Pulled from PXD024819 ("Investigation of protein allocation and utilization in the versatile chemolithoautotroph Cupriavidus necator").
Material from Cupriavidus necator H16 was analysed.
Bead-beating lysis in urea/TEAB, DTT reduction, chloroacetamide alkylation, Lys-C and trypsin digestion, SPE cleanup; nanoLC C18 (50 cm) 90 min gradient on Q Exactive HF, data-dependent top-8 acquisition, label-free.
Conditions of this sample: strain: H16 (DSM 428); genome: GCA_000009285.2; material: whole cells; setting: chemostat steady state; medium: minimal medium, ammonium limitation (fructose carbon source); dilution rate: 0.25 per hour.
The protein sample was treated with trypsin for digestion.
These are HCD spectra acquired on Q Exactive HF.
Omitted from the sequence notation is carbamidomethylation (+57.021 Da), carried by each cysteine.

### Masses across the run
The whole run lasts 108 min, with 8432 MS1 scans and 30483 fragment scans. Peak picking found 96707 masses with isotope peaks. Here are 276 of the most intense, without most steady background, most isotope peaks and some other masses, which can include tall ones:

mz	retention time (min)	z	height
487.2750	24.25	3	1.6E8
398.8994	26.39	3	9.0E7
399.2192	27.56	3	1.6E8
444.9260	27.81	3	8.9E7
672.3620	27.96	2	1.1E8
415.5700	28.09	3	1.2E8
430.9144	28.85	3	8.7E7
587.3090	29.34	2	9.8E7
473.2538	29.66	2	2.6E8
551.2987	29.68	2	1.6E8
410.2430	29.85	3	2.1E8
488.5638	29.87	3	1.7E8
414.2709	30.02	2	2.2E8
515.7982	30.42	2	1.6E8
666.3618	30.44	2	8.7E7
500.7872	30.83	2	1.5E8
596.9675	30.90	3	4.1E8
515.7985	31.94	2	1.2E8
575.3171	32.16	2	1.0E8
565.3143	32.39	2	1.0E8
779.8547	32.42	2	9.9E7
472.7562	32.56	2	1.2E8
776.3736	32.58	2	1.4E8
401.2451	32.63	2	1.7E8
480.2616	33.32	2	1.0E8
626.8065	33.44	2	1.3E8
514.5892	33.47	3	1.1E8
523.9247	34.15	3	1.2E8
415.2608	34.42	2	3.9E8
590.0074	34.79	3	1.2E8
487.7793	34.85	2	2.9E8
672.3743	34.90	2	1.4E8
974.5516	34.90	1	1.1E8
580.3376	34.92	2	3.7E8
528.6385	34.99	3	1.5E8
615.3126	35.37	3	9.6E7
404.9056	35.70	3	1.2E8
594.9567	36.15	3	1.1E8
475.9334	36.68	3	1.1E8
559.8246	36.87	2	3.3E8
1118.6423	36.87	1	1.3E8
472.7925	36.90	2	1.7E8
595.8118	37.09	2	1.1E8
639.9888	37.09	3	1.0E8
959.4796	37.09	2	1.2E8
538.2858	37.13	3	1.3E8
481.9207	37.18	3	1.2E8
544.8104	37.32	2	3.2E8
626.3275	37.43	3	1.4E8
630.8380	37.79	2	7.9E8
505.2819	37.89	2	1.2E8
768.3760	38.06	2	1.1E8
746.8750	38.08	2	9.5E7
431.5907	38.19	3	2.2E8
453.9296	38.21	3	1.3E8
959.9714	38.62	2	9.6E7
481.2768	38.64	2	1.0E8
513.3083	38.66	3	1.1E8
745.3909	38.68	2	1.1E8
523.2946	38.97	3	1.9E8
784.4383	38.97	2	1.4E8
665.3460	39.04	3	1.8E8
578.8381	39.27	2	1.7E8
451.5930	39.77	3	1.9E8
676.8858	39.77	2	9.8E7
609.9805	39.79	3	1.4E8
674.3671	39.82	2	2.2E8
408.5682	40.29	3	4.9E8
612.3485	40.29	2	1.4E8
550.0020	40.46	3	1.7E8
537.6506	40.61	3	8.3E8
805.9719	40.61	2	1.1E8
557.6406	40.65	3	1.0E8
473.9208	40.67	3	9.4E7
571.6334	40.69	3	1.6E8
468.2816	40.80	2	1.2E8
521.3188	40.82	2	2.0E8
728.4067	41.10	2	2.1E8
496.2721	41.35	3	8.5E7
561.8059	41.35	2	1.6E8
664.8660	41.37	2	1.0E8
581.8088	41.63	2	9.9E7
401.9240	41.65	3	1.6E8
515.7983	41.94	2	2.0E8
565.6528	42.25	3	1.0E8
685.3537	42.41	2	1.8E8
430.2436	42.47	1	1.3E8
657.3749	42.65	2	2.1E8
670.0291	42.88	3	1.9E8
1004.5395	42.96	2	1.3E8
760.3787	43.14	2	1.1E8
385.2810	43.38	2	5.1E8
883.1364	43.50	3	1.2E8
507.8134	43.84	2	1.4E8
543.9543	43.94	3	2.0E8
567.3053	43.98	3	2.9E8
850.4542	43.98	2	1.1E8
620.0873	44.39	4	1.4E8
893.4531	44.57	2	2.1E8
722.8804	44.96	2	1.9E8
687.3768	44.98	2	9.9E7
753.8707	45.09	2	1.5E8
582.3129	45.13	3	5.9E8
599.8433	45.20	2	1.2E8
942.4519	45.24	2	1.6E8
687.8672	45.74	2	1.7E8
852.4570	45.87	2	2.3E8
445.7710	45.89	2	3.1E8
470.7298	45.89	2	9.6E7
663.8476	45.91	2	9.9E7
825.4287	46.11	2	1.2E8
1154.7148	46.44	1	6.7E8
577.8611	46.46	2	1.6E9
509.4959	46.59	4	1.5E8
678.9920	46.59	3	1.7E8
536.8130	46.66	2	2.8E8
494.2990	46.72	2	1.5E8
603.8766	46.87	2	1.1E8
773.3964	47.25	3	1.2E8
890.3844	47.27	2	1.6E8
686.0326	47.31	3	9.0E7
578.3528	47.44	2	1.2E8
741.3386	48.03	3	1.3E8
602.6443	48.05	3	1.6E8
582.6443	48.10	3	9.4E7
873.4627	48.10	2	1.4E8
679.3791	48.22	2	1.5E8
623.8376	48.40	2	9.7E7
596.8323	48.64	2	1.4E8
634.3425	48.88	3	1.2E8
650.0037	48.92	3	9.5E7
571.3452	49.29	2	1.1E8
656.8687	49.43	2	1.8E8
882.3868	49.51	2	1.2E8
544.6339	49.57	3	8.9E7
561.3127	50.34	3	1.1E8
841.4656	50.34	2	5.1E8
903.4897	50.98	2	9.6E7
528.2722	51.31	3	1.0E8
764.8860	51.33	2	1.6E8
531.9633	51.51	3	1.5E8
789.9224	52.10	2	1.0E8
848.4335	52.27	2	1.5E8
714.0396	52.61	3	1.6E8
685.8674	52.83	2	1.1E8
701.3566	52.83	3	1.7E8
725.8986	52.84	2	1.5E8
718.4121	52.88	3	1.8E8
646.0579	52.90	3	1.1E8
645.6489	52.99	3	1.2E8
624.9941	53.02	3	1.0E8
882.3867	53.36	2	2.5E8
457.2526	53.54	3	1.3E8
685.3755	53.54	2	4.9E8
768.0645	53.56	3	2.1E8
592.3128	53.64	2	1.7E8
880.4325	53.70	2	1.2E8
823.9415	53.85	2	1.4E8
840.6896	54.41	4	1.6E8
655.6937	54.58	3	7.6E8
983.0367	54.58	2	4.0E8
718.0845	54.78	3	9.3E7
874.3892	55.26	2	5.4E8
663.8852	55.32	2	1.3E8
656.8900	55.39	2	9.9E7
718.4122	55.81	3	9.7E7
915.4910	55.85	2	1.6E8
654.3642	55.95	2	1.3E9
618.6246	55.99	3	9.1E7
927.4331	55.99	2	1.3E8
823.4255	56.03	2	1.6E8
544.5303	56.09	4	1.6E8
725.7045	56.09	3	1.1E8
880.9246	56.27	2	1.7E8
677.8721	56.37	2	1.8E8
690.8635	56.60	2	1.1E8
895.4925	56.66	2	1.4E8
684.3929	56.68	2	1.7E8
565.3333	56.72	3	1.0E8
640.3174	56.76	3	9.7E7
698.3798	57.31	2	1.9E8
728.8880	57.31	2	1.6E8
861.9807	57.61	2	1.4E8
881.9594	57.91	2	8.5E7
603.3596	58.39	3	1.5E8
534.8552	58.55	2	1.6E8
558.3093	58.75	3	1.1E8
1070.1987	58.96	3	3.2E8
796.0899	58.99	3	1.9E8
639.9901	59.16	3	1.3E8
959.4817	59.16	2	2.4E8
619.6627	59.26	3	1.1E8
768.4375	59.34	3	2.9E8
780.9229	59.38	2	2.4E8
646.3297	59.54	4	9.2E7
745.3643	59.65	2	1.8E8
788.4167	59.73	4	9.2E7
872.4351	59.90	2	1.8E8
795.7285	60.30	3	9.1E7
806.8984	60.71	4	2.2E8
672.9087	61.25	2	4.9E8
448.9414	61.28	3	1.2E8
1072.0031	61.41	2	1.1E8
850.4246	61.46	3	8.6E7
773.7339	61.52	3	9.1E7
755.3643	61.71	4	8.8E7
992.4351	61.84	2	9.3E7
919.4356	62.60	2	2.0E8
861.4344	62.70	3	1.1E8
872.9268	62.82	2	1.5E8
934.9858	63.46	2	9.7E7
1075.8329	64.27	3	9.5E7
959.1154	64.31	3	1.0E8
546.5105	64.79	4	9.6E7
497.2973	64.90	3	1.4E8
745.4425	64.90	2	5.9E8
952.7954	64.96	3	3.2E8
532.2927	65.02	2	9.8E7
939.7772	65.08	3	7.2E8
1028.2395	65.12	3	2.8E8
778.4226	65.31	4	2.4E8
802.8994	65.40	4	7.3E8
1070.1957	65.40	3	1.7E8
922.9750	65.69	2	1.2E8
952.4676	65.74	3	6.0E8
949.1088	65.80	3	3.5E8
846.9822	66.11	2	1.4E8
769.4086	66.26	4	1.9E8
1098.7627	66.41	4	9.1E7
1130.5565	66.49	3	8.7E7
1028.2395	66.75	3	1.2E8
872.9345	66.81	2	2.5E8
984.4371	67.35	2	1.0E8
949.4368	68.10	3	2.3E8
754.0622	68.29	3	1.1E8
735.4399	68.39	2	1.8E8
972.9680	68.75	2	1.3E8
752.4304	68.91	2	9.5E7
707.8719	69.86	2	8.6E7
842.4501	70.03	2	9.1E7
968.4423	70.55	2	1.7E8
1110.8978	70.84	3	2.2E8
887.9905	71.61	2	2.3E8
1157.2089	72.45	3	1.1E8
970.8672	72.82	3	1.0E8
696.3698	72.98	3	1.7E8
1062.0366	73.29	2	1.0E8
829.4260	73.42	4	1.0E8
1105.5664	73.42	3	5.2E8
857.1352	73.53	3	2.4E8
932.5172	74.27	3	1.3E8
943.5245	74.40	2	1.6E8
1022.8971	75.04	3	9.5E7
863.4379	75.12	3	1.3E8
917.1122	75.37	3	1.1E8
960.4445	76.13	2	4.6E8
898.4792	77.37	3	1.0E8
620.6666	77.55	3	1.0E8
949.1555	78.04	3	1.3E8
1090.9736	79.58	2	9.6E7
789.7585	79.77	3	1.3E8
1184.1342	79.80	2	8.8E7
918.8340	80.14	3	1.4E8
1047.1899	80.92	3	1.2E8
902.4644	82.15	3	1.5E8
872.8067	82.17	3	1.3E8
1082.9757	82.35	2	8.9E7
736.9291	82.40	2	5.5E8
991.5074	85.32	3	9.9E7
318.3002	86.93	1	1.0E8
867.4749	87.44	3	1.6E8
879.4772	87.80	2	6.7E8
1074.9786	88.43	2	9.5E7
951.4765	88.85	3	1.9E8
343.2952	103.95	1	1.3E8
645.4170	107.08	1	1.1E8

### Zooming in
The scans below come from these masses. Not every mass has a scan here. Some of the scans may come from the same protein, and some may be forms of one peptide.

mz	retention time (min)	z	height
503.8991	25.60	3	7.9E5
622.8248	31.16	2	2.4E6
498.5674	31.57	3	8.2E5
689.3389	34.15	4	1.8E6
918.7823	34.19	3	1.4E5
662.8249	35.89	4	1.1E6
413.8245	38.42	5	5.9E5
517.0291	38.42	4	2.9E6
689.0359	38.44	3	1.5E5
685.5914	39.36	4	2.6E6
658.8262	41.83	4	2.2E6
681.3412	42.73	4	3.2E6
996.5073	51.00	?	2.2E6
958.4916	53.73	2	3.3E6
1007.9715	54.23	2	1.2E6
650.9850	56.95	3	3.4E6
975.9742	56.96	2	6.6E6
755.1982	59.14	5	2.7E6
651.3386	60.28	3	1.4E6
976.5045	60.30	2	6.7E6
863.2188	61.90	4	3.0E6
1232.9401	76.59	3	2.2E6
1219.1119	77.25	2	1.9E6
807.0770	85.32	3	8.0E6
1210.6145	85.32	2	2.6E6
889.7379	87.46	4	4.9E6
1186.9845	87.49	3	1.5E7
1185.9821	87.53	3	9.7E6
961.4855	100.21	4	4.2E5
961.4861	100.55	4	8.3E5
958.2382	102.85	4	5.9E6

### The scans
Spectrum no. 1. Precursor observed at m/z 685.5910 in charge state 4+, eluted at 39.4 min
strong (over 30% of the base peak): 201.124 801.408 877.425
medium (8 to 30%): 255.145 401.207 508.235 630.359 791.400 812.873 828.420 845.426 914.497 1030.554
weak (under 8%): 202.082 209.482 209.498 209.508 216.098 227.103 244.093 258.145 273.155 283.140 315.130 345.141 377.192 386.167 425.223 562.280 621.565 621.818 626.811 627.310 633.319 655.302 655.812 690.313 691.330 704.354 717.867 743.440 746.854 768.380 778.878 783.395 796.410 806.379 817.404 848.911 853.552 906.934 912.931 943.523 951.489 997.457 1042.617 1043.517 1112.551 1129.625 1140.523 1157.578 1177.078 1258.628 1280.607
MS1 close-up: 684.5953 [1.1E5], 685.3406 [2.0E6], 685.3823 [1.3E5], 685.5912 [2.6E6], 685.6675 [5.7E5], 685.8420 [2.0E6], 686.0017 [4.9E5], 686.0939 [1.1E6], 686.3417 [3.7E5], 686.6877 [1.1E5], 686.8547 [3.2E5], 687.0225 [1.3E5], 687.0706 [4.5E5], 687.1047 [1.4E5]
Rank 1: TVGQEAVQIHGGM(ox)GVTNELPAAHMFK with an M+1 precursor, probability 99%
Fragment annotation: 425.223 (y3); 562.280 (y4); 633.319 (y5); 704.354 (y6); 801.408 (y7); 401.207 (y7^2); 914.497 (y8); 1157.578 (y10); 1258.628 (y11); 906.934 (y17^2); 1112.551 (y21^2); 1177.078 (y22^2); 201.124 (b2); 258.145 (b3); 691.330 (b14^2); 912.931 (b18^2); 216.098 (internal TN); 244.093 (internal NE); 315.130 (internal GQE); 345.141 (internal TNE); 377.192 (internal PAAH); 386.167 (internal GQEA); 508.235 (internal PAAHM); 655.302 (internal PAAHMF)

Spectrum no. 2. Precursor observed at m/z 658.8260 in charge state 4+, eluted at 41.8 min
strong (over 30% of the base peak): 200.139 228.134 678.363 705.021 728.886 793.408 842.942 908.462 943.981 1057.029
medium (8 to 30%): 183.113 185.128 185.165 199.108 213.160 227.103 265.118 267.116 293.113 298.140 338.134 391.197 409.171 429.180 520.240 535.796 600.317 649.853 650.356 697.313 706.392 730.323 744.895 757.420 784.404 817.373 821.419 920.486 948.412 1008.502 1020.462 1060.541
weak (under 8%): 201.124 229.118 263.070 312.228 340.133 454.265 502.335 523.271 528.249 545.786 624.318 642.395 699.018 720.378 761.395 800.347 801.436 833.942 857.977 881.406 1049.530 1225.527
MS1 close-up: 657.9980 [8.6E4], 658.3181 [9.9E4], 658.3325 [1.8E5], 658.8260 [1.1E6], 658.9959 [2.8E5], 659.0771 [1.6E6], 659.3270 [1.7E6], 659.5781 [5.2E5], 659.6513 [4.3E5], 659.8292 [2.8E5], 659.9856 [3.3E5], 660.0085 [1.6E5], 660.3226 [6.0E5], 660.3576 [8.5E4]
Rank 1: NLYEPEAMVETGVEYHAIGRPTR, probability 99%
Fragment annotation: 454.265 (y8^2); 535.796 (y9^2); 600.317 (y10^2); 649.853 (y11^2); 678.363 (y12^2); 728.886 (y13^2); 793.408 (y14^2); 842.942 (y15^2); 908.462 (y16^2); 943.981 (y17^2); 1008.502 (y18^2); 1057.029 (y19^2); 705.021 (y19^3); 228.134 (b2); 391.197 (b3); 520.240 (b4); 817.373 (b7); 948.412 (b8); 720.378 (y13-NH3^2); 784.404 (y14-H2O^2); 833.942 (y15-H2O^2); 800.347 (b7-NH3); 200.139 (a2); 185.128 (internal AI); 199.108 (internal PT); 201.124 (internal VE-CO); 227.103 (internal EP); 229.118 (internal VE); 265.118 (internal YE-CO); 293.113 (internal YE); 298.140 (internal PEA); 429.180 (internal PEAM); 528.249 (internal PEAMV); 650.356 (y11^2+i)

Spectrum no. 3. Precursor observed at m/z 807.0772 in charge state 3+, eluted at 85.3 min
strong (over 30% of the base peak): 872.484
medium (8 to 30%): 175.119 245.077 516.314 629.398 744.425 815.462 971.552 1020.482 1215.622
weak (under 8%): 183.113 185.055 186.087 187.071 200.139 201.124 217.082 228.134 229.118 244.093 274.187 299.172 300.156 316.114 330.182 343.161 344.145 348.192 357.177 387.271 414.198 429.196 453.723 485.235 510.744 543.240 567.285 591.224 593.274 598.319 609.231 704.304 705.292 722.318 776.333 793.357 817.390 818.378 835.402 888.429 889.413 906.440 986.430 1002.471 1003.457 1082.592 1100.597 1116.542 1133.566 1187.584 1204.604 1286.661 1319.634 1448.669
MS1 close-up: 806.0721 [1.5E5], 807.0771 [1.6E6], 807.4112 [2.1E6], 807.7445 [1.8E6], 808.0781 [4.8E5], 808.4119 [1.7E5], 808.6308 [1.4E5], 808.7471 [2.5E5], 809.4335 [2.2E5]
Rank 1: ISFMNELANLADEVGADIELVR, probability 99%
Fragment annotation: 175.119 (y1); 274.187 (y2); 387.271 (y3); 516.314 (y4); 629.398 (y5); 744.425 (y6); 815.462 (y7); 872.484 (y8); 971.552 (y9); 1100.597 (y10); 1215.622 (y11); 1286.661 (y12); 201.124 (b2); 348.192 (b3); 593.274 (b5); 722.318 (b6); 835.402 (b7); 906.440 (b8); 1020.482 (b9); 1133.566 (b10); 1204.604 (b11); 1319.634 (b12); 1448.669 (b13); 1082.592 (y10-H2O); 183.113 (b2-H2O); 330.182 (b3-H2O); 704.304 (b6-H2O); 705.292 (b6-NH3); 817.390 (b7-H2O); 818.378 (b7-NH3); 888.429 (b8-H2O); 889.413 (b8-NH3); 1002.471 (b9-H2O); 1003.457 (b9-NH3); 1116.542 (b10-NH3); 1187.584 (b11-NH3); 186.087 (internal AN); 187.071 (internal AD); 200.139 (internal NL-CO); 217.082 (internal DE-CO); 228.134 (internal NL); 229.118 (internal EV); 244.093 (internal NE); 245.077 (internal DE); 299.172 (internal LAN); 300.156 (internal LAD); 316.114 (internal ADE); 343.161 (internal VGAD); 344.145 (internal DEV); 357.177 (internal NEL); 414.198 (internal NLAD); 429.196 (internal LADE)

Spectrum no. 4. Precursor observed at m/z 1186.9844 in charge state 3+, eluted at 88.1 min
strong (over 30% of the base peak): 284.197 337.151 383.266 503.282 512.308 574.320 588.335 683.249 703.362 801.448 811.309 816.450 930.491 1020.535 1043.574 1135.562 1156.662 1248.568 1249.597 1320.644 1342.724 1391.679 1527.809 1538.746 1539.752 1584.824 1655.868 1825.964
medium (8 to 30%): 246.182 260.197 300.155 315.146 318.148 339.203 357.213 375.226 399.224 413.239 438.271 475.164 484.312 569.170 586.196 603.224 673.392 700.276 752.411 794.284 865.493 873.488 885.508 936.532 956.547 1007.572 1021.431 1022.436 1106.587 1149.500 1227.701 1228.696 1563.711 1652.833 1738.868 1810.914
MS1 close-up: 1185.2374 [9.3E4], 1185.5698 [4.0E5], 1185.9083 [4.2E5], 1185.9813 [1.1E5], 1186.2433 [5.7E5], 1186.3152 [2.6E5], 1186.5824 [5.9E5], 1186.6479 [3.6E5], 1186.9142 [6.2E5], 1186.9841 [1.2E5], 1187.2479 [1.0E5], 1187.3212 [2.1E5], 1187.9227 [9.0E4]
Rank 1: GLIVEPYLATVVGAYALGLAGGQDALLEQVAGGELK with an M+3 precursor, probability 99%
Fragment annotation: 260.197 (y2); 503.282 (y5); 574.320 (y6); 673.392 (y7); 801.448 (y8); 930.491 (y9); 1043.574 (y10); 1227.701 (y12); 1342.724 (y13); 1527.809 (y15); 1584.824 (y16); 1655.868 (y17); 1825.964 (y19); 284.197 (b3); 383.266 (b4); 512.308 (b5); 885.508 (b8); 956.547 (b9); 1156.662 (b11); 484.312 (a5); 300.155 (internal DAL); 357.213 (internal TVVG); 413.239 (internal DALL); 1228.696 (y12+i)

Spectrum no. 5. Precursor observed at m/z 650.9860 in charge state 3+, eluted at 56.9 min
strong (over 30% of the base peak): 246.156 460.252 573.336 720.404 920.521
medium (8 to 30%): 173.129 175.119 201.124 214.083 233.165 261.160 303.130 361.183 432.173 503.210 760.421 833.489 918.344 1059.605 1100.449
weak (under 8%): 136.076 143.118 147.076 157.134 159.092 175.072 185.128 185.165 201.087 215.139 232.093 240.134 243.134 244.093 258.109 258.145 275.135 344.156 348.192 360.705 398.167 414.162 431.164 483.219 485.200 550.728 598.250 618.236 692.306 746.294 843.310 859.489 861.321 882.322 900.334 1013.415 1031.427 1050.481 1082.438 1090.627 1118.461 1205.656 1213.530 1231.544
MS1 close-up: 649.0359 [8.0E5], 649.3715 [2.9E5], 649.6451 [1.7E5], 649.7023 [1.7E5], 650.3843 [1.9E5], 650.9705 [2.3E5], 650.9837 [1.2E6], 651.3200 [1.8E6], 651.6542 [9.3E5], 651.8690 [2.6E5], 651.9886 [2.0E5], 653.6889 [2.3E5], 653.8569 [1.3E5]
Rank 1: SSGAEADQDGISLFLVDAR, probability 99%
Fragment annotation: 175.119 (y1); 246.156 (y2); 361.183 (y3); 460.252 (y4); 573.336 (y5); 720.404 (y6); 360.705 (y6^2); 833.489 (y7); 920.521 (y8); 1090.627 (y10); 1205.656 (y11); 175.072 (b2); 232.093 (b3); 303.130 (b4); 432.173 (b5); 503.210 (b6); 618.236 (b7); 746.294 (b8); 861.321 (b9); 918.344 (b10); 1031.427 (b11); 1118.461 (b12); 1231.544 (b13); 344.156 (y3-NH3); 214.083 (b3-H2O); 414.162 (b5-H2O); 485.200 (b6-H2O); 843.310 (b9-H2O); 900.334 (b10-H2O); 1013.415 (b11-H2O); 1100.449 (b12-H2O); 1213.530 (b13-H2O); 147.076 (a2); 275.135 (a4); 173.129 (internal IS-CO); 201.087 (internal AE); 201.124 (internal IS); 233.165 (internal LF-CO); 240.134 (internal GIS-H2O); 244.093 (internal DQ); 258.109 (internal GAE); 258.145 (internal GIS); 261.160 (internal LF); 348.192 (internal SLF)

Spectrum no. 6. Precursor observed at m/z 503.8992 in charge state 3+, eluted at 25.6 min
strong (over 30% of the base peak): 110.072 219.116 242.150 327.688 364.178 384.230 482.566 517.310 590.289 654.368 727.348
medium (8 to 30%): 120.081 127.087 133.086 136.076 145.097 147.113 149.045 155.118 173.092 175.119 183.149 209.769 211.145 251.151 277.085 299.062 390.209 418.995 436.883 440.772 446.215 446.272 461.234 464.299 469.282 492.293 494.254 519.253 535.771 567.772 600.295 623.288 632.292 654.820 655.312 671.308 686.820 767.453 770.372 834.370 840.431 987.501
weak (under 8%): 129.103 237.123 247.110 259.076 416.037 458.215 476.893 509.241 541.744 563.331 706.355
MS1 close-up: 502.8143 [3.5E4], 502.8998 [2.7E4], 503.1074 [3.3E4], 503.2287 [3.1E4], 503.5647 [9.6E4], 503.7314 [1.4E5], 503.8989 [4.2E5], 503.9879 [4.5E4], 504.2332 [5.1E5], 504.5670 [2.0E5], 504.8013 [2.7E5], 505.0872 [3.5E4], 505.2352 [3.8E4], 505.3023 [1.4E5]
Rank 1: M(ox)VEM(ox)FIHAEQSR, probability 99%
Fragment annotation: 175.119 (y1); 390.209 (y3); 519.253 (y4); 590.289 (y5); 727.348 (y6); 364.178 (y6^2); 840.431 (y7); 987.501 (y8); 494.254 (y8^2); 567.772 (y9^2); 632.292 (y10^2); 247.110 (b2); 535.771 (y9-CH4SO^2); 600.295 (y10-CH4SO^2); 623.288 (y10-H2O^2); 219.116 (a2); 482.566 (parent-CH4SO^3); 110.072 (immonium H); 120.081 (immonium F)
Probable second peptide in the scan: AGIIHATIGR/2 at m/z 504.80, with 242.150 (b3); 446.272 (y4); 492.293 (b5); 517.310 (y5); 563.331 (b6); 654.368 (y6); 767.453 (y7)

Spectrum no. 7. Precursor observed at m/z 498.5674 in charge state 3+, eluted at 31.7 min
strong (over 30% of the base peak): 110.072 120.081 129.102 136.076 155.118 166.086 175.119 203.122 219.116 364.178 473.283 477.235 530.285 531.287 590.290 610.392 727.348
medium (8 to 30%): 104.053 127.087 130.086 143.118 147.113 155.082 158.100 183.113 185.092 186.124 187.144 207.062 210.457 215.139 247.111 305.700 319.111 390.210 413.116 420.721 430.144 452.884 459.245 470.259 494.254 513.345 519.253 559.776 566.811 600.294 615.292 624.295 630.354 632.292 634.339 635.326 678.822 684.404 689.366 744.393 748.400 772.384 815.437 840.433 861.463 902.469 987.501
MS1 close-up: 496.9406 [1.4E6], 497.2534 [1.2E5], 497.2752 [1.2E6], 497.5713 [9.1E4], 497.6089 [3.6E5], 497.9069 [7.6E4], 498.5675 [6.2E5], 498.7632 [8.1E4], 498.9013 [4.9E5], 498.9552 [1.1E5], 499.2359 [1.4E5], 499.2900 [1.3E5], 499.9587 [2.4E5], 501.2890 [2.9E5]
Compared with scan 6, the neutral mass is about 16.00 Da lighter. Recurring here: that scan's y3, y4, y5, y6, y6^2, y7, y8 and y8^2. Moved by the same mass, divided by the ion's charge: scan 6's y9^2 to 559.776, y10^2 to 624.295.
Rank 1: M(ox)VEMFIHAEQSR, probability 98%
Fragment annotation: 175.119 (y1); 390.210 (y3); 519.253 (y4); 590.290 (y5); 727.348 (y6); 364.178 (y6^2); 840.433 (y7); 420.721 (y7^2); 987.501 (y8); 494.254 (y8^2); 559.776 (y9^2); 624.295 (y10^2); 247.111 (b2); 615.292 (y10-H2O^2); 183.113 (b2-CH4SO); 219.116 (a2); 477.235 (parent-CH4SO^3); 104.053 (immonium M); 110.072 (immonium H); 120.081 (immonium F)

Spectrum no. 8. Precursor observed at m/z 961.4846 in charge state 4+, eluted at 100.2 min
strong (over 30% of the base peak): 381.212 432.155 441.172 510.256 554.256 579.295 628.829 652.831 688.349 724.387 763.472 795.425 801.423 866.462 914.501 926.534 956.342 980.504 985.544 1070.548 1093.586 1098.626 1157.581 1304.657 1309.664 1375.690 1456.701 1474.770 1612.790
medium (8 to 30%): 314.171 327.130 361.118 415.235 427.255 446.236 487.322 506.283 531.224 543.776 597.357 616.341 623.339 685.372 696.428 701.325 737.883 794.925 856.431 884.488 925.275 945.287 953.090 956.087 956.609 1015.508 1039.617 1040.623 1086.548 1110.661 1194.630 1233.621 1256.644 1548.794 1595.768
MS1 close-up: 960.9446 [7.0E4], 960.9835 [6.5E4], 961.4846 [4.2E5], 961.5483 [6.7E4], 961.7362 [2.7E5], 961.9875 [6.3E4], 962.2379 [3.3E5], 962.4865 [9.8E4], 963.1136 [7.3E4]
Rank 1: AFPVIEQVADYAAVLLCAEAVGVM(ox)DTLNAATLEYAK, probability 99%
Fragment annotation: 381.212 (y3); 510.256 (y4); 623.339 (y5); 724.387 (y6); 795.425 (y7); 866.462 (y8); 980.504 (y9); 1093.586 (y10); 1194.630 (y11); 1309.664 (y12); 1456.701 (y13); 1612.790 (y15); 856.431 (y16^2); 415.235 (b4); 884.488 (b8); 1070.548 (b10); 1233.621 (b11); 1304.657 (b12); 1375.690 (b13); 1474.770 (b14); 1548.794 (y15-CH4SO); 1595.768 (y15-NH3); 361.118 (internal CAE); 432.155 (internal CAEA)

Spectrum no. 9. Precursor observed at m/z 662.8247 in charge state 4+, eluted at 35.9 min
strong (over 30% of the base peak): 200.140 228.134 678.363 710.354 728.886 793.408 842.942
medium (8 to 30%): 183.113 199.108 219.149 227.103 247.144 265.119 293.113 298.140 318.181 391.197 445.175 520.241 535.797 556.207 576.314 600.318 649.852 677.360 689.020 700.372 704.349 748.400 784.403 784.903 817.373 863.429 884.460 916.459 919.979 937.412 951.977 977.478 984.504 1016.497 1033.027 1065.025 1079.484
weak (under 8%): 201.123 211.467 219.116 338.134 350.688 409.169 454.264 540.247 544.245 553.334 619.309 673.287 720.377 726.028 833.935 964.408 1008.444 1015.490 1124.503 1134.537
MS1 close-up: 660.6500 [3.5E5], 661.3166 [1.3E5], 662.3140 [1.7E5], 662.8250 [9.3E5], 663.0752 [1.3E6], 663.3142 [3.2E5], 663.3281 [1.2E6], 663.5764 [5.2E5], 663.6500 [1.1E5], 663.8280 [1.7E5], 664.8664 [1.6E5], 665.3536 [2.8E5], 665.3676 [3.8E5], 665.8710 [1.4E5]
Against scan 2, this peptide measures about 15.99 Da heavier. Shared peaks include scan 2's y8^2, y9^2, y10^2, y11^2, y12^2, y13^2, y14^2 and y15^2. Moved by the same mass, divided by the ion's charge: that scan's b8 to 964.408, y16^2 to 916.459, y17^2 to 951.977, y18^2 to 1016.497, y19^2 to 1065.025.
Rank 1: NLYEPEAM(ox)VETGVEYHAIGRPTR, probability 99%
Fragment annotation: 454.264 (y8^2); 535.797 (y9^2); 600.318 (y10^2); 649.852 (y11^2); 678.363 (y12^2); 728.886 (y13^2); 793.408 (y14^2); 842.942 (y15^2); 916.459 (y16^2); 951.977 (y17^2); 1016.497 (y18^2); 1065.025 (y19^2); 710.354 (y19^3); 228.134 (b2); 391.197 (b3); 520.241 (b4); 817.373 (b7); 964.408 (b8); 720.377 (y13-NH3^2); 784.403 (y14-H2O^2); 833.935 (y15-H2O^2); 884.460 (y16-CH4SO^2); 919.979 (y17-CH4SO^2); 984.504 (y18-CH4SO^2); 1033.027 (y19-CH4SO^2); 200.140 (a2); 199.108 (internal PT); 227.103 (internal EP); 265.119 (internal YE-CO); 293.113 (internal YE); 298.140 (internal PEA); 445.175 (internal PEAM(ox)); 544.245 (internal PEAM(ox)V); 673.287 (internal PEAM(ox)VE); 784.903 (y14-H2O^2+i)
Probable second peptide in the scan: KPDVIM(ox)YGGM(ox)DATGGPFAK/3 at m/z 662.98, with 553.334 (b5); 576.314 (y6); 677.360 (y7); 700.372 (b6); 748.400 (y8); 863.429 (b7); 977.478 (b9); 1124.503 (y12)

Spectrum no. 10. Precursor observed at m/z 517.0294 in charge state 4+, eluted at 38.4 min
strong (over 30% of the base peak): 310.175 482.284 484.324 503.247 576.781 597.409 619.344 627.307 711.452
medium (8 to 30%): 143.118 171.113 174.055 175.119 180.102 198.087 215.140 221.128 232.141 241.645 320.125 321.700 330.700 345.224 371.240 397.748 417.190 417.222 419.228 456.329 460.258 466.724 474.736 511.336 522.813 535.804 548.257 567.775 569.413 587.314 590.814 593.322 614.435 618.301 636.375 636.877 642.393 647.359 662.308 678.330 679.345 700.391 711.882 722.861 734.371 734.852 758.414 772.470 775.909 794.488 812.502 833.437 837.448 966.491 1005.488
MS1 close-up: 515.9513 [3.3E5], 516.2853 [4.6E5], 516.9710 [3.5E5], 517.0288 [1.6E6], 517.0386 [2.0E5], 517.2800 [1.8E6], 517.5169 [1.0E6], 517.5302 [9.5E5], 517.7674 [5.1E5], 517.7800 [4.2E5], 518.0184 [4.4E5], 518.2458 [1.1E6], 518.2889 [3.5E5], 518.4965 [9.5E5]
Rank 1: RLTLINTTFGDVDHHLGR, probability 99%
Fragment annotation: 175.119 (y1); 232.141 (y2); 345.224 (y3); 482.284 (y4); 241.645 (y4^2); 619.344 (y5); 310.175 (y5^2); 734.371 (y6); 833.437 (y7); 417.222 (y7^2); 474.736 (y8^2); 1005.488 (y9); 503.247 (y9^2); 576.781 (y10^2); 627.307 (y11^2); 734.852 (y13^2); 371.240 (b3); 484.324 (b4); 597.409 (b5); 711.452 (b6); 812.502 (b7); 567.775 (y10-H2O^2); 618.301 (y11-H2O^2); 794.488 (b7-H2O); 397.748 (b7-H2O^2); 456.329 (a4); 569.413 (a5); 143.118 (internal LG-CO); 171.113 (internal LG); 215.140 (internal LT); 320.125 (internal FGD)

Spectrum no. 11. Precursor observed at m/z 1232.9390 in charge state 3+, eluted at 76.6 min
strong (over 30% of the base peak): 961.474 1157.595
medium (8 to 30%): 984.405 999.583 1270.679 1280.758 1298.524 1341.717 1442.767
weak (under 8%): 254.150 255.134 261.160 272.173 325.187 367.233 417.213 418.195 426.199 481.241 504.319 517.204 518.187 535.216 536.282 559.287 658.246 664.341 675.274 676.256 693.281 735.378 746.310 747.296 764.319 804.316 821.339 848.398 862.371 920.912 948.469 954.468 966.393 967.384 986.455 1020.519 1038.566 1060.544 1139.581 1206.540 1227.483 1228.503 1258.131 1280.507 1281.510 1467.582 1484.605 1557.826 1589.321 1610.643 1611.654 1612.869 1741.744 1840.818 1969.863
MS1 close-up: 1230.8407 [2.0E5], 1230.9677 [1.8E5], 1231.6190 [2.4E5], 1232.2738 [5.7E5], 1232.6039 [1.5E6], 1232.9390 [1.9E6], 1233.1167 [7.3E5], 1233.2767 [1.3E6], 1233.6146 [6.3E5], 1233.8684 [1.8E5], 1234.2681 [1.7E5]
Rank 1: QNYESAAGYGDAAWGSLVELGLTALPVPEAQGGFAGK with an M+2 precursor, probability 99%
Fragment annotation: 536.282 (y6); 664.341 (y7); 735.378 (y8); 961.474 (y10); 481.241 (y10^2); 1060.544 (y11); 1157.595 (y12); 1270.679 (y13); 1341.717 (y14); 1442.767 (y15); 1612.869 (y17); 535.216 (b4); 693.281 (b6); 764.319 (b7); 821.339 (b8); 984.405 (b9); 1227.483 (b12); 1298.524 (b13); 1484.605 (b14); 1741.744 (b17); 1840.818 (b18); 1969.863 (b19); 1139.581 (y12-H2O); 517.204 (b4-H2O); 518.187 (b4-NH3); 675.274 (b6-H2O); 676.256 (b6-NH3); 746.310 (b7-H2O); 747.296 (b7-NH3); 804.316 (b8-NH3); 966.393 (b9-H2O); 967.384 (b9-NH3); 1280.507 (b13-H2O); 1281.510 (b13-NH3); 1467.582 (b14-NH3); 1610.643 (b16-H2O); 426.199 (internal PEAQ); 1611.654 (b16-H2O+i)

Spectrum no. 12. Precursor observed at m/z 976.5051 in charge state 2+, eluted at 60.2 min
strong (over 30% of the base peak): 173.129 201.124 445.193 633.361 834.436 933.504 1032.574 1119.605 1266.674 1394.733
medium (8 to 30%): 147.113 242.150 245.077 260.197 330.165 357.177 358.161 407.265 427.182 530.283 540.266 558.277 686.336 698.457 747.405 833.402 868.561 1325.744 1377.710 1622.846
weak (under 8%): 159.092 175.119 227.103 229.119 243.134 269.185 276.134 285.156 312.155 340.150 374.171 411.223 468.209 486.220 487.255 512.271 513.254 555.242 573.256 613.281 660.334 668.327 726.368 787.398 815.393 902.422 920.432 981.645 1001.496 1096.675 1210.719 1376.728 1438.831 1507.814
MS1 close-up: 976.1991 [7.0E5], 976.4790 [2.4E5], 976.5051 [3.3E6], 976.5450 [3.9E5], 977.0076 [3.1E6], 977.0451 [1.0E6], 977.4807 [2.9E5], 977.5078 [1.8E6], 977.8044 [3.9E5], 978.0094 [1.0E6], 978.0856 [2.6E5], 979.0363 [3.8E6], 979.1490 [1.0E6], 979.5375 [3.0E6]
Rank 1: SLEDLQFSVVSNPEFLK, probability 99%
Fragment annotation: 147.113 (y1); 260.197 (y2); 407.265 (y3); 633.361 (y5); 747.405 (y6); 834.436 (y7); 933.504 (y8); 1032.574 (y9); 1119.605 (y10); 1266.674 (y11); 1394.733 (y12); 1507.814 (y13); 1622.846 (y14); 201.124 (b2); 330.165 (b3); 445.193 (b4); 558.277 (b5); 686.336 (b6); 833.402 (b7); 920.432 (b8); 1376.728 (y12-H2O); 1377.710 (y12-NH3); 312.155 (b3-H2O); 427.182 (b4-H2O); 540.266 (b5-H2O); 668.327 (b6-H2O); 815.393 (b7-H2O); 902.422 (b8-H2O); 1001.496 (b9-H2O); 173.129 (a2); 530.283 (a5); 227.103 (internal PE); 229.119 (internal DL); 242.150 (internal LQ); 243.134 (internal LE); 245.077 (internal ED); 276.134 (internal QF); 340.150 (internal LED-H2O); 357.177 (internal DLQ); 358.161 (internal LED); 374.171 (internal PEF); 486.220 (internal EDLQ); 487.255 (internal PEFL)

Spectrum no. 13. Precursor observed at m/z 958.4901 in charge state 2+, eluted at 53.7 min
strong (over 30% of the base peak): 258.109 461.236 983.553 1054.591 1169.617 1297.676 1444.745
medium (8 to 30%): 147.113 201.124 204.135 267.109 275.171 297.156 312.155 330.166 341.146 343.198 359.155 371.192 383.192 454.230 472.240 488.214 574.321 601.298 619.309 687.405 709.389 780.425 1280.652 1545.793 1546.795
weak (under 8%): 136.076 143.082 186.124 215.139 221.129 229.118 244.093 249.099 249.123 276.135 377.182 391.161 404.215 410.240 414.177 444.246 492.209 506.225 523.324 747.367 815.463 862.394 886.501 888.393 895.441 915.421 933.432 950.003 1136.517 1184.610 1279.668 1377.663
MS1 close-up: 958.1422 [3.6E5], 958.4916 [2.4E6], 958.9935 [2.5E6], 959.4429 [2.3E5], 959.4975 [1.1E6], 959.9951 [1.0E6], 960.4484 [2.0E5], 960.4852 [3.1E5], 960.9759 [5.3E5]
Rank 1: AADITFQDAPAQLLGEAGK, probability 99%
Fragment annotation: 147.113 (y1); 204.135 (y2); 275.171 (y3); 404.215 (y4); 461.236 (y5); 574.321 (y6); 687.405 (y7); 815.463 (y8); 886.501 (y9); 983.553 (y10); 1054.591 (y11); 1169.617 (y12); 1297.676 (y13); 1444.745 (y14); 1545.793 (y15); 143.082 (b2); 258.109 (b3); 371.192 (b4); 472.240 (b5); 619.309 (b6); 747.367 (b7); 862.394 (b8); 933.432 (b9); 186.124 (y2-H2O); 1279.668 (y13-H2O); 1280.652 (y13-NH3); 454.230 (b5-H2O); 601.298 (b6-H2O); 915.421 (b9-H2O); 343.198 (a4); 444.246 (a5); 201.124 (internal DI-CO); 215.139 (internal IT); 221.129 (internal TF-CO); 229.118 (internal DI); 244.093 (internal QD); 249.123 (internal TF); 276.135 (internal FQ); 297.156 (internal PAQ); 312.155 (internal DIT-H2O); 330.166 (internal DIT); 377.182 (internal TFQ); 391.161 (internal FQD); 410.240 (internal PAQL); 492.209 (internal TFQD); 523.324 (internal PAQLL); 1546.795 (y15+i)

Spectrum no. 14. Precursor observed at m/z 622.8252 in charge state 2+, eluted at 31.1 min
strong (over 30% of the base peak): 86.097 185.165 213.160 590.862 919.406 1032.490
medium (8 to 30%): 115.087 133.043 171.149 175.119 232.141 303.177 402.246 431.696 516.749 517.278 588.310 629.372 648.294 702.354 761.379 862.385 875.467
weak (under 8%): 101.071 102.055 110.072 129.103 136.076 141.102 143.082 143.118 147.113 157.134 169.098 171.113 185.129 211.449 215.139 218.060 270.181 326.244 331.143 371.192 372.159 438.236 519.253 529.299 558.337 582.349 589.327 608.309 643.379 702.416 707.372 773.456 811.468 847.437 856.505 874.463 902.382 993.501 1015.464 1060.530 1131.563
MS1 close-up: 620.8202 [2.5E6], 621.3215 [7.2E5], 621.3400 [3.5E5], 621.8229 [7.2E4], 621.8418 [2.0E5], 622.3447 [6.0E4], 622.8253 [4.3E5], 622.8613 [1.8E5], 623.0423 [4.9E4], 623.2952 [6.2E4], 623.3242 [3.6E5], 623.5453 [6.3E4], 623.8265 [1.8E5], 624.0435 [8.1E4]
Rank 1: IVLGCNADVAGR, probability 99%
Fragment annotation: 175.119 (y1); 232.141 (y2); 303.177 (y3); 402.246 (y4); 517.278 (y5); 588.310 (y6); 702.354 (y7); 862.385 (y8); 431.696 (y8^2); 919.406 (y9); 1032.490 (y10); 516.749 (y10^2); 1131.563 (y11); 213.160 (b2); 326.244 (b3); 902.382 (y9-NH3); 1015.464 (y10-NH3); 185.165 (a2); 143.118 (internal LG-CO); 171.113 (internal LG); 218.060 (internal GC); 270.181 (internal VLG); 331.143 (internal LGC); 86.097 (immonium L/I); 133.043 (immonium C(cam))

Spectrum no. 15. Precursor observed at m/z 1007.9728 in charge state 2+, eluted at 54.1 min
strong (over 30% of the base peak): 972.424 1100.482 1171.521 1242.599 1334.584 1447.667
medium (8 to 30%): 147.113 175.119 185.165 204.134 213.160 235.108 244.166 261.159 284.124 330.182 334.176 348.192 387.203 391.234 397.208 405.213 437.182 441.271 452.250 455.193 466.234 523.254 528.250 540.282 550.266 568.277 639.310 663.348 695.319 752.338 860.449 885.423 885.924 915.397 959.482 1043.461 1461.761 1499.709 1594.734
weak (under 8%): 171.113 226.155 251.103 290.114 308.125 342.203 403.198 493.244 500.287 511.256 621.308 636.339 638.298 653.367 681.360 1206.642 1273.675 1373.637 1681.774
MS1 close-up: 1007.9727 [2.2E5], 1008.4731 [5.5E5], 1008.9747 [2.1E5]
Rank 1: IGYSFLYAGAGYGGSCFPK, probability 99%
Fragment annotation: 147.113 (y1); 244.166 (y2); 391.234 (y3); 638.298 (y5); 695.319 (y6); 752.338 (y7); 915.397 (y8); 972.424 (y9); 1043.461 (y10); 1100.482 (y11); 1171.521 (y12); 1334.584 (y13); 1447.667 (y14); 1594.734 (y15); 1681.774 (y16); 171.113 (b2); 334.176 (b3); 568.277 (b5); 681.360 (b6); 226.155 (y2-H2O); 403.198 (b4-H2O); 550.266 (b5-H2O); 663.348 (b6-H2O); 540.282 (a5); 653.367 (a6); 235.108 (internal SF); 251.103 (internal YS); 261.159 (internal FL); 290.114 (internal GYS-H2O); 308.125 (internal GYS); 330.182 (internal SFL-H2O); 348.192 (internal SFL); 405.213 (internal LYAG); 455.193 (internal GYSF); 511.256 (internal YSFL)

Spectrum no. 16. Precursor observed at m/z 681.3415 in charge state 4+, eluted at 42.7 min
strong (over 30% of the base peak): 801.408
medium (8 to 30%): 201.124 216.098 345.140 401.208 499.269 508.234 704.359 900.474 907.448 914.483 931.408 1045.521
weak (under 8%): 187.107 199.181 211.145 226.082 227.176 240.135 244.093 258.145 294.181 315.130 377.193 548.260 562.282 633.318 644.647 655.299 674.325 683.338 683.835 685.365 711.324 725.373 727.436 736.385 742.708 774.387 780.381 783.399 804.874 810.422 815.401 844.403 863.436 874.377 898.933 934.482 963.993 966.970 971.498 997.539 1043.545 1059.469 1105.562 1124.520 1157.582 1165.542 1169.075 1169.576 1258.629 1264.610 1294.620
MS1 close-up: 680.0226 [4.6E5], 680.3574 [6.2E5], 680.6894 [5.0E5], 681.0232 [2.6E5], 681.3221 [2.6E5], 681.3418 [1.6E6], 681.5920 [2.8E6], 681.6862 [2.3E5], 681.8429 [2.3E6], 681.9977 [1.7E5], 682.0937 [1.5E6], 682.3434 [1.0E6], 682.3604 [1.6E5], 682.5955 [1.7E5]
Rank 1: TVGQEAVQIHGGMGVTNELPAAHMFK, probability 99%
Fragment annotation: 294.181 (y2); 562.282 (y4); 633.318 (y5); 704.359 (y6); 801.408 (y7); 401.208 (y7^2); 914.483 (y8); 1043.545 (y9); 1157.582 (y10); 1258.629 (y11); 898.933 (y17^2); 1169.075 (y22^2); 201.124 (b2); 258.145 (b3); 683.338 (b14^2); 783.399 (b16^2); 1045.521 (b21^2); 240.135 (b3-H2O); 674.325 (b14-H2O^2); 774.387 (b16-H2O^2); 211.145 (internal LP); 216.098 (internal TN); 226.082 (internal NE-H2O); 244.093 (internal NE); 315.130 (internal GQE); 345.140 (internal TNE); 377.193 (internal PAAH); 508.234 (internal PAAHM); 655.299 (internal PAAHMF); 683.835 (b14^2+i); 1169.576 (y22^2+i)

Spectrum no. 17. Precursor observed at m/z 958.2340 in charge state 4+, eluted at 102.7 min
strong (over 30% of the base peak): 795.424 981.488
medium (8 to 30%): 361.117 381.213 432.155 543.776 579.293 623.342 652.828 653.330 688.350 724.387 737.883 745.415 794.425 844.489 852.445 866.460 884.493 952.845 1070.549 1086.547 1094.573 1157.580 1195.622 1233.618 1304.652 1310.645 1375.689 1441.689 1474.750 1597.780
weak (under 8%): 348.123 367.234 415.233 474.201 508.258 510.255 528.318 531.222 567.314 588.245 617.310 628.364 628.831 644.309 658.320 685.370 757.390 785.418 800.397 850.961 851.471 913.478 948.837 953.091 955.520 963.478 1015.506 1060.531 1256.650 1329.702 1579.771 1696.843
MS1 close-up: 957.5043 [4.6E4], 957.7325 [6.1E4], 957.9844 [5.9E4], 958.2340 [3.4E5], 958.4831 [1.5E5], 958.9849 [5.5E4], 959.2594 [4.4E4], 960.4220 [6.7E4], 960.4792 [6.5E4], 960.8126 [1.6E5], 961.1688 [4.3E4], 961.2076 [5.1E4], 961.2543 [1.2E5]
Rank 1: AFPVIEQVADYAAVLLCAEAVGVMDTLN(deam)AATLEYAK with an M+2 precursor, probability 90%
Fragment annotation: 381.213 (y3); 510.255 (y4); 623.342 (y5); 724.387 (y6); 795.424 (y7); 866.460 (y8); 981.488 (y9); 1094.573 (y10); 1195.622 (y11); 1310.645 (y12); 1441.689 (y13); 1597.780 (y15); 1696.843 (y16); 415.233 (b4); 528.318 (b5); 785.418 (b7); 884.493 (b8); 955.520 (b9); 1070.549 (b10); 1233.618 (b11); 1304.652 (b12); 1375.689 (b13); 1474.750 (b14); 963.478 (y9-H2O); 1579.771 (y15-H2O); 348.123 (internal MDT); 361.117 (internal CAE); 432.155 (internal CAEA); 474.201 (internal LCAE); 567.314 (internal PVIEQ)

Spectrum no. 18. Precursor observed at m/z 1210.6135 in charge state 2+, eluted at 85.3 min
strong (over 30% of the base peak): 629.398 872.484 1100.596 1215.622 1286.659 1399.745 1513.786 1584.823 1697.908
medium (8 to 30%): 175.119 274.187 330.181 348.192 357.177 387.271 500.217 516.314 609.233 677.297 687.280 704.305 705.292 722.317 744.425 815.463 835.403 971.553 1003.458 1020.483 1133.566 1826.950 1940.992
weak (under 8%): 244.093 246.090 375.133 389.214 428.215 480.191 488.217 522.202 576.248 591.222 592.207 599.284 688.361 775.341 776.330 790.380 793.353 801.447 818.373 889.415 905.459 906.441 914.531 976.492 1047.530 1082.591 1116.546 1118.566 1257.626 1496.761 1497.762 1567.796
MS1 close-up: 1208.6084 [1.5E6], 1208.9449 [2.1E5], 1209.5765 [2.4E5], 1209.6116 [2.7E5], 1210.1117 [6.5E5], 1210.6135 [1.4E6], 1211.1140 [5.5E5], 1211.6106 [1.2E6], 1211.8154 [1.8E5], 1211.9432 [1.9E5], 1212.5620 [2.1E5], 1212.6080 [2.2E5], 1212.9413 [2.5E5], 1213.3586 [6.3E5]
Rank 1: ISFMNELANLADEVGADIELVR with an M+1 precursor, probability 99%
Fragment annotation: 175.119 (y1); 274.187 (y2); 387.271 (y3); 516.314 (y4); 629.398 (y5); 744.425 (y6); 815.463 (y7); 872.484 (y8); 971.553 (y9); 1100.596 (y10); 1215.622 (y11); 1286.659 (y12); 1399.745 (y13); 1513.786 (y14); 1584.823 (y15); 1697.908 (y16); 1826.950 (y17); 1940.992 (y18); 348.192 (b3); 722.317 (b6); 835.403 (b7); 906.441 (b8); 1020.483 (b9); 1133.566 (b10); 1082.591 (y10-H2O); 1496.761 (y14-NH3); 1567.796 (y15-NH3); 905.459 (y17-NH3^2); 330.181 (b3-H2O); 576.248 (b5-NH3); 704.305 (b6-H2O); 705.292 (b6-NH3); 818.373 (b7-NH3); 889.415 (b8-NH3); 1003.458 (b9-NH3); 1116.546 (b10-NH3); 244.093 (internal NE); 246.090 (internal MN); 357.177 (internal NEL); 375.133 (internal MNE); 428.215 (internal NELA); 480.191 (internal SFMN); 488.217 (internal MNEL); 522.202 (internal FMNE); 1497.762 (y14-NH3+i)

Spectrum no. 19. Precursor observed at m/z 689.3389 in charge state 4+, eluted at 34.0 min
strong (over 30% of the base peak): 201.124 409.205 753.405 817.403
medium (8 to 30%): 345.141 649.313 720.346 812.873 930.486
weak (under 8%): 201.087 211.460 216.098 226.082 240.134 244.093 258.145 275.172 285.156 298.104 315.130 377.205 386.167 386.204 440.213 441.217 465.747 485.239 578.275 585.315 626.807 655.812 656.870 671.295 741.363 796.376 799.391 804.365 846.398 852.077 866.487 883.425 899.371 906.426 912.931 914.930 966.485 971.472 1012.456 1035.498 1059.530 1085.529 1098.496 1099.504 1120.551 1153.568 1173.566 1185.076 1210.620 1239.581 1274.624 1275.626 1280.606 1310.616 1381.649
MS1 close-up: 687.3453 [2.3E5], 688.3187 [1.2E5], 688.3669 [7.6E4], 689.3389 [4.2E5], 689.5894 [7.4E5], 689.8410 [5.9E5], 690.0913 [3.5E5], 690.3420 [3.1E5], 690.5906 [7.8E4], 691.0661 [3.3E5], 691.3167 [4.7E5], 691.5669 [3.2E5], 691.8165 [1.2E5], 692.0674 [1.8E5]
Against scan 16, the neutral mass is about 31.99 Da heavier. Shared peaks include scan 16's b2 and b3. Shifted by that mass, divided by the ion's charge: that scan's y17^2 to 914.930, y22^2 to 1185.076.
Rank 1: TVGQEAVQIHGGM(ox)GVTNELPAAHM(ox)FK, probability 99%
Fragment annotation: 441.217 (y3); 578.275 (y4); 649.313 (y5); 720.346 (y6); 817.403 (y7); 409.205 (y7^2); 930.486 (y8); 465.747 (y8^2); 1059.530 (y9); 1173.566 (y10); 1274.624 (y11); 846.398 (y16^2); 914.930 (y17^2); 971.472 (y18^2); 1035.498 (y19^2); 1120.551 (y21^2); 1185.076 (y22^2); 852.077 (y24^3); 201.124 (b2); 258.145 (b3); 386.204 (b4); 1381.649 (b14); 912.931 (b18^2); 585.315 (y5-CH4SO); 753.405 (y7-CH4SO); 377.205 (y7-CH4SO^2); 866.487 (y8-CH4SO); 1210.620 (y11-CH4SO); 240.134 (b3-H2O); 201.087 (internal EA); 216.098 (internal TN); 226.082 (internal NE-H2O); 244.093 (internal NE); 285.156 (internal VGQ); 315.130 (internal GQE); 345.141 (internal TNE); 386.167 (internal GQEA); 671.295 (internal PAAHM(ox)F); 1275.626 (y11+i)

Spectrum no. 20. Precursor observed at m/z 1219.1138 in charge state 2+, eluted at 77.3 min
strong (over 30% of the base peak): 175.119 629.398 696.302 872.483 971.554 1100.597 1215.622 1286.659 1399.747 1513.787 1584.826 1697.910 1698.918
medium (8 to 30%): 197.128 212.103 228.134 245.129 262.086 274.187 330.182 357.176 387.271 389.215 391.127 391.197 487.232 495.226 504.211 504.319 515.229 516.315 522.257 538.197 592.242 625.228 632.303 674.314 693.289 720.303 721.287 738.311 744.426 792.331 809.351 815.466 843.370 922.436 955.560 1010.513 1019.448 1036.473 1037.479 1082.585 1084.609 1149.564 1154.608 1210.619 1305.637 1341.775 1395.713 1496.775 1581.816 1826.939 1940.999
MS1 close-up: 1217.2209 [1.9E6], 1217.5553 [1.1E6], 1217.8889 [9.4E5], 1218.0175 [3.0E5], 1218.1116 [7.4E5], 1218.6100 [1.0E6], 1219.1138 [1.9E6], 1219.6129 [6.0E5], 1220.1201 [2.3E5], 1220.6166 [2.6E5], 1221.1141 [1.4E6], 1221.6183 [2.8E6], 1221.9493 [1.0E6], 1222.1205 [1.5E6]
Rank 1: ISFM(ox)NELANLADEVGADIELVR with an M+2 precursor, probability 99%
Fragment annotation: 175.119 (y1); 274.187 (y2); 387.271 (y3); 516.315 (y4); 629.398 (y5); 744.426 (y6); 815.466 (y7); 872.483 (y8); 971.554 (y9); 1100.597 (y10); 1215.622 (y11); 1286.659 (y12); 1399.747 (y13); 1513.787 (y14); 1584.826 (y15); 1697.910 (y16); 1826.939 (y17); 1940.999 (y18); 495.226 (b4); 738.311 (b6); 922.436 (b8); 1036.473 (b9); 1149.564 (b10); 1082.585 (y10-H2O); 330.182 (b3-H2O); 592.242 (b5-NH3); 674.314 (b6-CH4SO); 720.303 (b6-H2O); 721.287 (b6-NH3); 1019.448 (b9-NH3); 228.134 (internal NL); 262.086 (internal M(ox)N); 357.176 (internal NEL); 391.127 (internal M(ox)NE); 504.211 (internal M(ox)NEL); 538.197 (internal FM(ox)NE); 1037.479 (b9+i); 1698.918 (y16+i)

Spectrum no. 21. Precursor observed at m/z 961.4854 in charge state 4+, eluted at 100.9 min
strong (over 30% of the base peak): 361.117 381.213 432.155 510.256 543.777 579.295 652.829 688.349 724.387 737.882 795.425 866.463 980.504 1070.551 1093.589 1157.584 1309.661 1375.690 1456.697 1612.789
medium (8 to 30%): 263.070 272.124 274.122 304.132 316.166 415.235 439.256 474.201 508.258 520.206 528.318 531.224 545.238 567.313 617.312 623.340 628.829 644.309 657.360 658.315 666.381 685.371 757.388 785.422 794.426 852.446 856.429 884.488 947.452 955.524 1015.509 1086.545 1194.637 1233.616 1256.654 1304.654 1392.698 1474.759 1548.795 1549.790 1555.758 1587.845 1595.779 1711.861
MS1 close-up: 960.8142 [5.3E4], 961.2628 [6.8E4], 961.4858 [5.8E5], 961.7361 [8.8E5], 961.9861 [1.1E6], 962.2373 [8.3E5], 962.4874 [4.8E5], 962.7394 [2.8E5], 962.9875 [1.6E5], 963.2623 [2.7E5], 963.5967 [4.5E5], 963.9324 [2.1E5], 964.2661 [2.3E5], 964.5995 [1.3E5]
The same precursor as scan 8. Recurring here: scan 8's y8, y9, y10, y11, y12, y13, y15 and y16^2.
Rank 1: AFPVIEQVADYAAVLLCAEAVGVM(ox)DTLNAATLEYAK, probability 99%
Fragment annotation: 381.213 (y3); 510.256 (y4); 623.340 (y5); 724.387 (y6); 795.425 (y7); 866.463 (y8); 980.504 (y9); 1093.589 (y10); 1194.637 (y11); 1309.661 (y12); 1456.697 (y13); 1555.758 (y14); 1612.789 (y15); 1711.861 (y16); 856.429 (y16^2); 316.166 (b3); 415.235 (b4); 528.318 (b5); 657.360 (b6); 785.422 (b7); 884.488 (b8); 955.524 (b9); 1070.551 (b10); 1233.616 (b11); 1304.654 (b12); 1375.690 (b13); 1474.759 (b14); 1587.845 (b15); 1392.698 (y13-CH4SO); 1548.795 (y15-CH4SO); 263.070 (internal M(ox)D); 272.124 (internal AEA); 274.122 (internal LC); 304.132 (internal GVM(ox)); 361.117 (internal CAE); 432.155 (internal CAEA); 439.256 (internal PVIE); 474.201 (internal LCAE); 567.313 (internal PVIEQ); 666.381 (internal PVIEQV); 1549.790 (y15-CH4SO+i)

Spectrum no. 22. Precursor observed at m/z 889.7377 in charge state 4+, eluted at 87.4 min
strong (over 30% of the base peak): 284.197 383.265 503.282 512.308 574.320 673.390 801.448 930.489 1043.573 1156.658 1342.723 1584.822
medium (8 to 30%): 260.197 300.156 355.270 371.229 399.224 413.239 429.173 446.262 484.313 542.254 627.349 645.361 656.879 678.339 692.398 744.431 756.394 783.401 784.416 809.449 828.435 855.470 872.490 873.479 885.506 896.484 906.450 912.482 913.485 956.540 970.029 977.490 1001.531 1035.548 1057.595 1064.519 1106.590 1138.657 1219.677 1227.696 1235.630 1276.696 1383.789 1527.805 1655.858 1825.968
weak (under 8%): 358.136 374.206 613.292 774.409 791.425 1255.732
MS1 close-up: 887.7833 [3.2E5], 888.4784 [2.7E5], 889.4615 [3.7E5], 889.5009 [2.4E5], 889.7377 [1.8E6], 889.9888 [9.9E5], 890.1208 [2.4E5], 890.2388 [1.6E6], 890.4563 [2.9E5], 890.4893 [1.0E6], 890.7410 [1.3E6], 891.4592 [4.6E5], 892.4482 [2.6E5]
Rank 1: GLIVEPYLATVVGAYALGLAGGQDALLEQVAGGELK, probability 99%
Fragment annotation: 260.197 (y2); 446.262 (y4); 503.282 (y5); 574.320 (y6); 673.390 (y7); 801.448 (y8); 930.489 (y9); 1043.573 (y10); 1227.696 (y12); 1342.723 (y13); 1527.805 (y15); 1584.822 (y16); 1655.858 (y17); 828.435 (y17^2); 1825.968 (y19); 913.485 (y19^2); 970.029 (y20^2); 284.197 (b3); 383.265 (b4); 512.308 (b5); 885.506 (b8); 956.540 (b9); 1057.595 (b10); 1156.658 (b11); 1255.732 (b12); 1383.789 (b14); 371.229 (y3-H2O); 784.416 (y8-NH3); 912.482 (y9-H2O); 1138.657 (b11-H2O); 355.270 (a4); 484.313 (a5); 300.156 (internal DAL); 358.136 (internal GGQD); 374.206 (internal PYL); 413.239 (internal DALL); 645.361 (internal PYLATV)

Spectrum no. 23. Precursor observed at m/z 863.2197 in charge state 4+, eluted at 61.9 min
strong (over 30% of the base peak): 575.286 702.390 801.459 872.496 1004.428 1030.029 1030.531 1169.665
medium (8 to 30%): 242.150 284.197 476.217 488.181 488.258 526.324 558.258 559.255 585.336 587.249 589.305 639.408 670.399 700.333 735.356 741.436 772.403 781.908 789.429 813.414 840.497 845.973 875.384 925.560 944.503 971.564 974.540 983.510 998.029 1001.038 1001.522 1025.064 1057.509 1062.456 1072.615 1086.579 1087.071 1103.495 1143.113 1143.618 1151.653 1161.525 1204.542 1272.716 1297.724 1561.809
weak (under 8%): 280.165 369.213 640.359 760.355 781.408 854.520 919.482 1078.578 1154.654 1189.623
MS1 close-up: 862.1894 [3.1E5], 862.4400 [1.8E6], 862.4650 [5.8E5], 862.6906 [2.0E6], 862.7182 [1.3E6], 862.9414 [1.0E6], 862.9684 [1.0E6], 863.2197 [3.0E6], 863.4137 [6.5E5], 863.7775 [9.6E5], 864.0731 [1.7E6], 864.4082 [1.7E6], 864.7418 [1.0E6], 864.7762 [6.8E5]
Rank 1: no peptide assigned

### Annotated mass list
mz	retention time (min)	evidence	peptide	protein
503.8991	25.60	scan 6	M(ox)VEM(ox)FIHAEQSR	Acyl-CoA dehydrogenase (Q0KCR2)
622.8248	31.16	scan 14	IVLGCNADVAGR	ugd
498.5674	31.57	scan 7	M(ox)VEMFIHAEQSR	Acyl-CoA dehydrogenase (Q0KCR2)
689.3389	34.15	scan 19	TVGQEAVQIHGGM(ox)GVTNELPAAHM(ox)FK	Acyl-CoA dehydrogenase (Q0KCR2)
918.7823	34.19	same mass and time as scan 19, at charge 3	TVGQEAVQIHGGM(ox)GVTNELPAAHM(ox)FK	Acyl-CoA dehydrogenase (Q0KCR2)
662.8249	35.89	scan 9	NLYEPEAM(ox)VETGVEYHAIGRPTR	ugd
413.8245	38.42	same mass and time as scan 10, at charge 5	RLTLINTTFGDVDHHLGR	Acyl-CoA dehydrogenase (Q0KCR2)
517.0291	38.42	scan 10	RLTLINTTFGDVDHHLGR	Acyl-CoA dehydrogenase (Q0KCR2)
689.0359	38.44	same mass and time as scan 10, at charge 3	RLTLINTTFGDVDHHLGR	Acyl-CoA dehydrogenase (Q0KCR2)
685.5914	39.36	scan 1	TVGQEAVQIHGGM(ox)GVTNELPAAHMFK with an M+1 precursor	Acyl-CoA dehydrogenase (Q0KCR2)
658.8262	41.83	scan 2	NLYEPEAMVETGVEYHAIGRPTR	ugd
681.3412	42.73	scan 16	TVGQEAVQIHGGMGVTNELPAAHMFK	Acyl-CoA dehydrogenase (Q0KCR2)
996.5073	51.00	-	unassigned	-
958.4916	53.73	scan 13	AADITFQDAPAQLLGEAGK	Acyl-CoA dehydrogenase (Q0KCR2)
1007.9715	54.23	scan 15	IGYSFLYAGAGYGGSCFPK	ugd
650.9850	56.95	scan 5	SSGAEADQDGISLFLVDAR	Acyl-CoA dehydrogenase (Q0KCR2)
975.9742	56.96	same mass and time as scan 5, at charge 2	SSGAEADQDGISLFLVDAR	Acyl-CoA dehydrogenase (Q0KCR2)
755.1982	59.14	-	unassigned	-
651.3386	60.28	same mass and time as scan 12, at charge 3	SLEDLQFSVVSNPEFLK	ugd
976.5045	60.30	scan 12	SLEDLQFSVVSNPEFLK	ugd
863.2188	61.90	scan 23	unassigned	-
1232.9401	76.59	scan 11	QNYESAAGYGDAAWGSLVELGLTALPVPEAQGGFAGK with an M+2 precursor	Acyl-CoA dehydrogenase (Q0KCR2)
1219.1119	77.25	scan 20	ISFM(ox)NELANLADEVGADIELVR with an M+2 precursor	ugd
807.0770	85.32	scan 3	ISFMNELANLADEVGADIELVR	ugd
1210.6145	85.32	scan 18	ISFMNELANLADEVGADIELVR with an M+1 precursor	ugd
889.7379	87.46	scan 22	GLIVEPYLATVVGAYALGLAGGQDALLEQVAGGELK	Acyl-CoA dehydrogenase (Q0KCR2)
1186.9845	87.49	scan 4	GLIVEPYLATVVGAYALGLAGGQDALLEQVAGGELK with an M+3 precursor	Acyl-CoA dehydrogenase (Q0KCR2)
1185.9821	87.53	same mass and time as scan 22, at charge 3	GLIVEPYLATVVGAYALGLAGGQDALLEQVAGGELK	Acyl-CoA dehydrogenase (Q0KCR2)
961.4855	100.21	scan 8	AFPVIEQVADYAAVLLCAEAVGVM(ox)DTLNAATLEYAK	Acyl-CoA dehydrogenase (Q0KCR2)
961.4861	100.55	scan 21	AFPVIEQVADYAAVLLCAEAVGVM(ox)DTLNAATLEYAK	Acyl-CoA dehydrogenase (Q0KCR2)
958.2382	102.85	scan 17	AFPVIEQVADYAAVLLCAEAVGVMDTLN(deam)AATLEYAK with an M+2 precursor	Acyl-CoA dehydrogenase (Q0KCR2)

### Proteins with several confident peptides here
- Scans 1, 4, 5, 6, 7, 8, 10, 11, 13, 16, 17, 19, 21 and 22: 8 peptides of Acyl-CoA dehydrogenase (H16_A1068, Q0KCR2). These scans cover residues 31-67, 81-116, 164-182, 199-253, 272-283 and 318-361 of its 372 residues.
- Scans 2, 3, 9, 12, 14, 15, 18 and 20: 5 peptides of UDP-glucose 6-dehydrogenase (ugd, Q0KDH2). These scans cover residues 142-158, 172-183, 226-247, 256-274 and 433-455 of its 460 residues.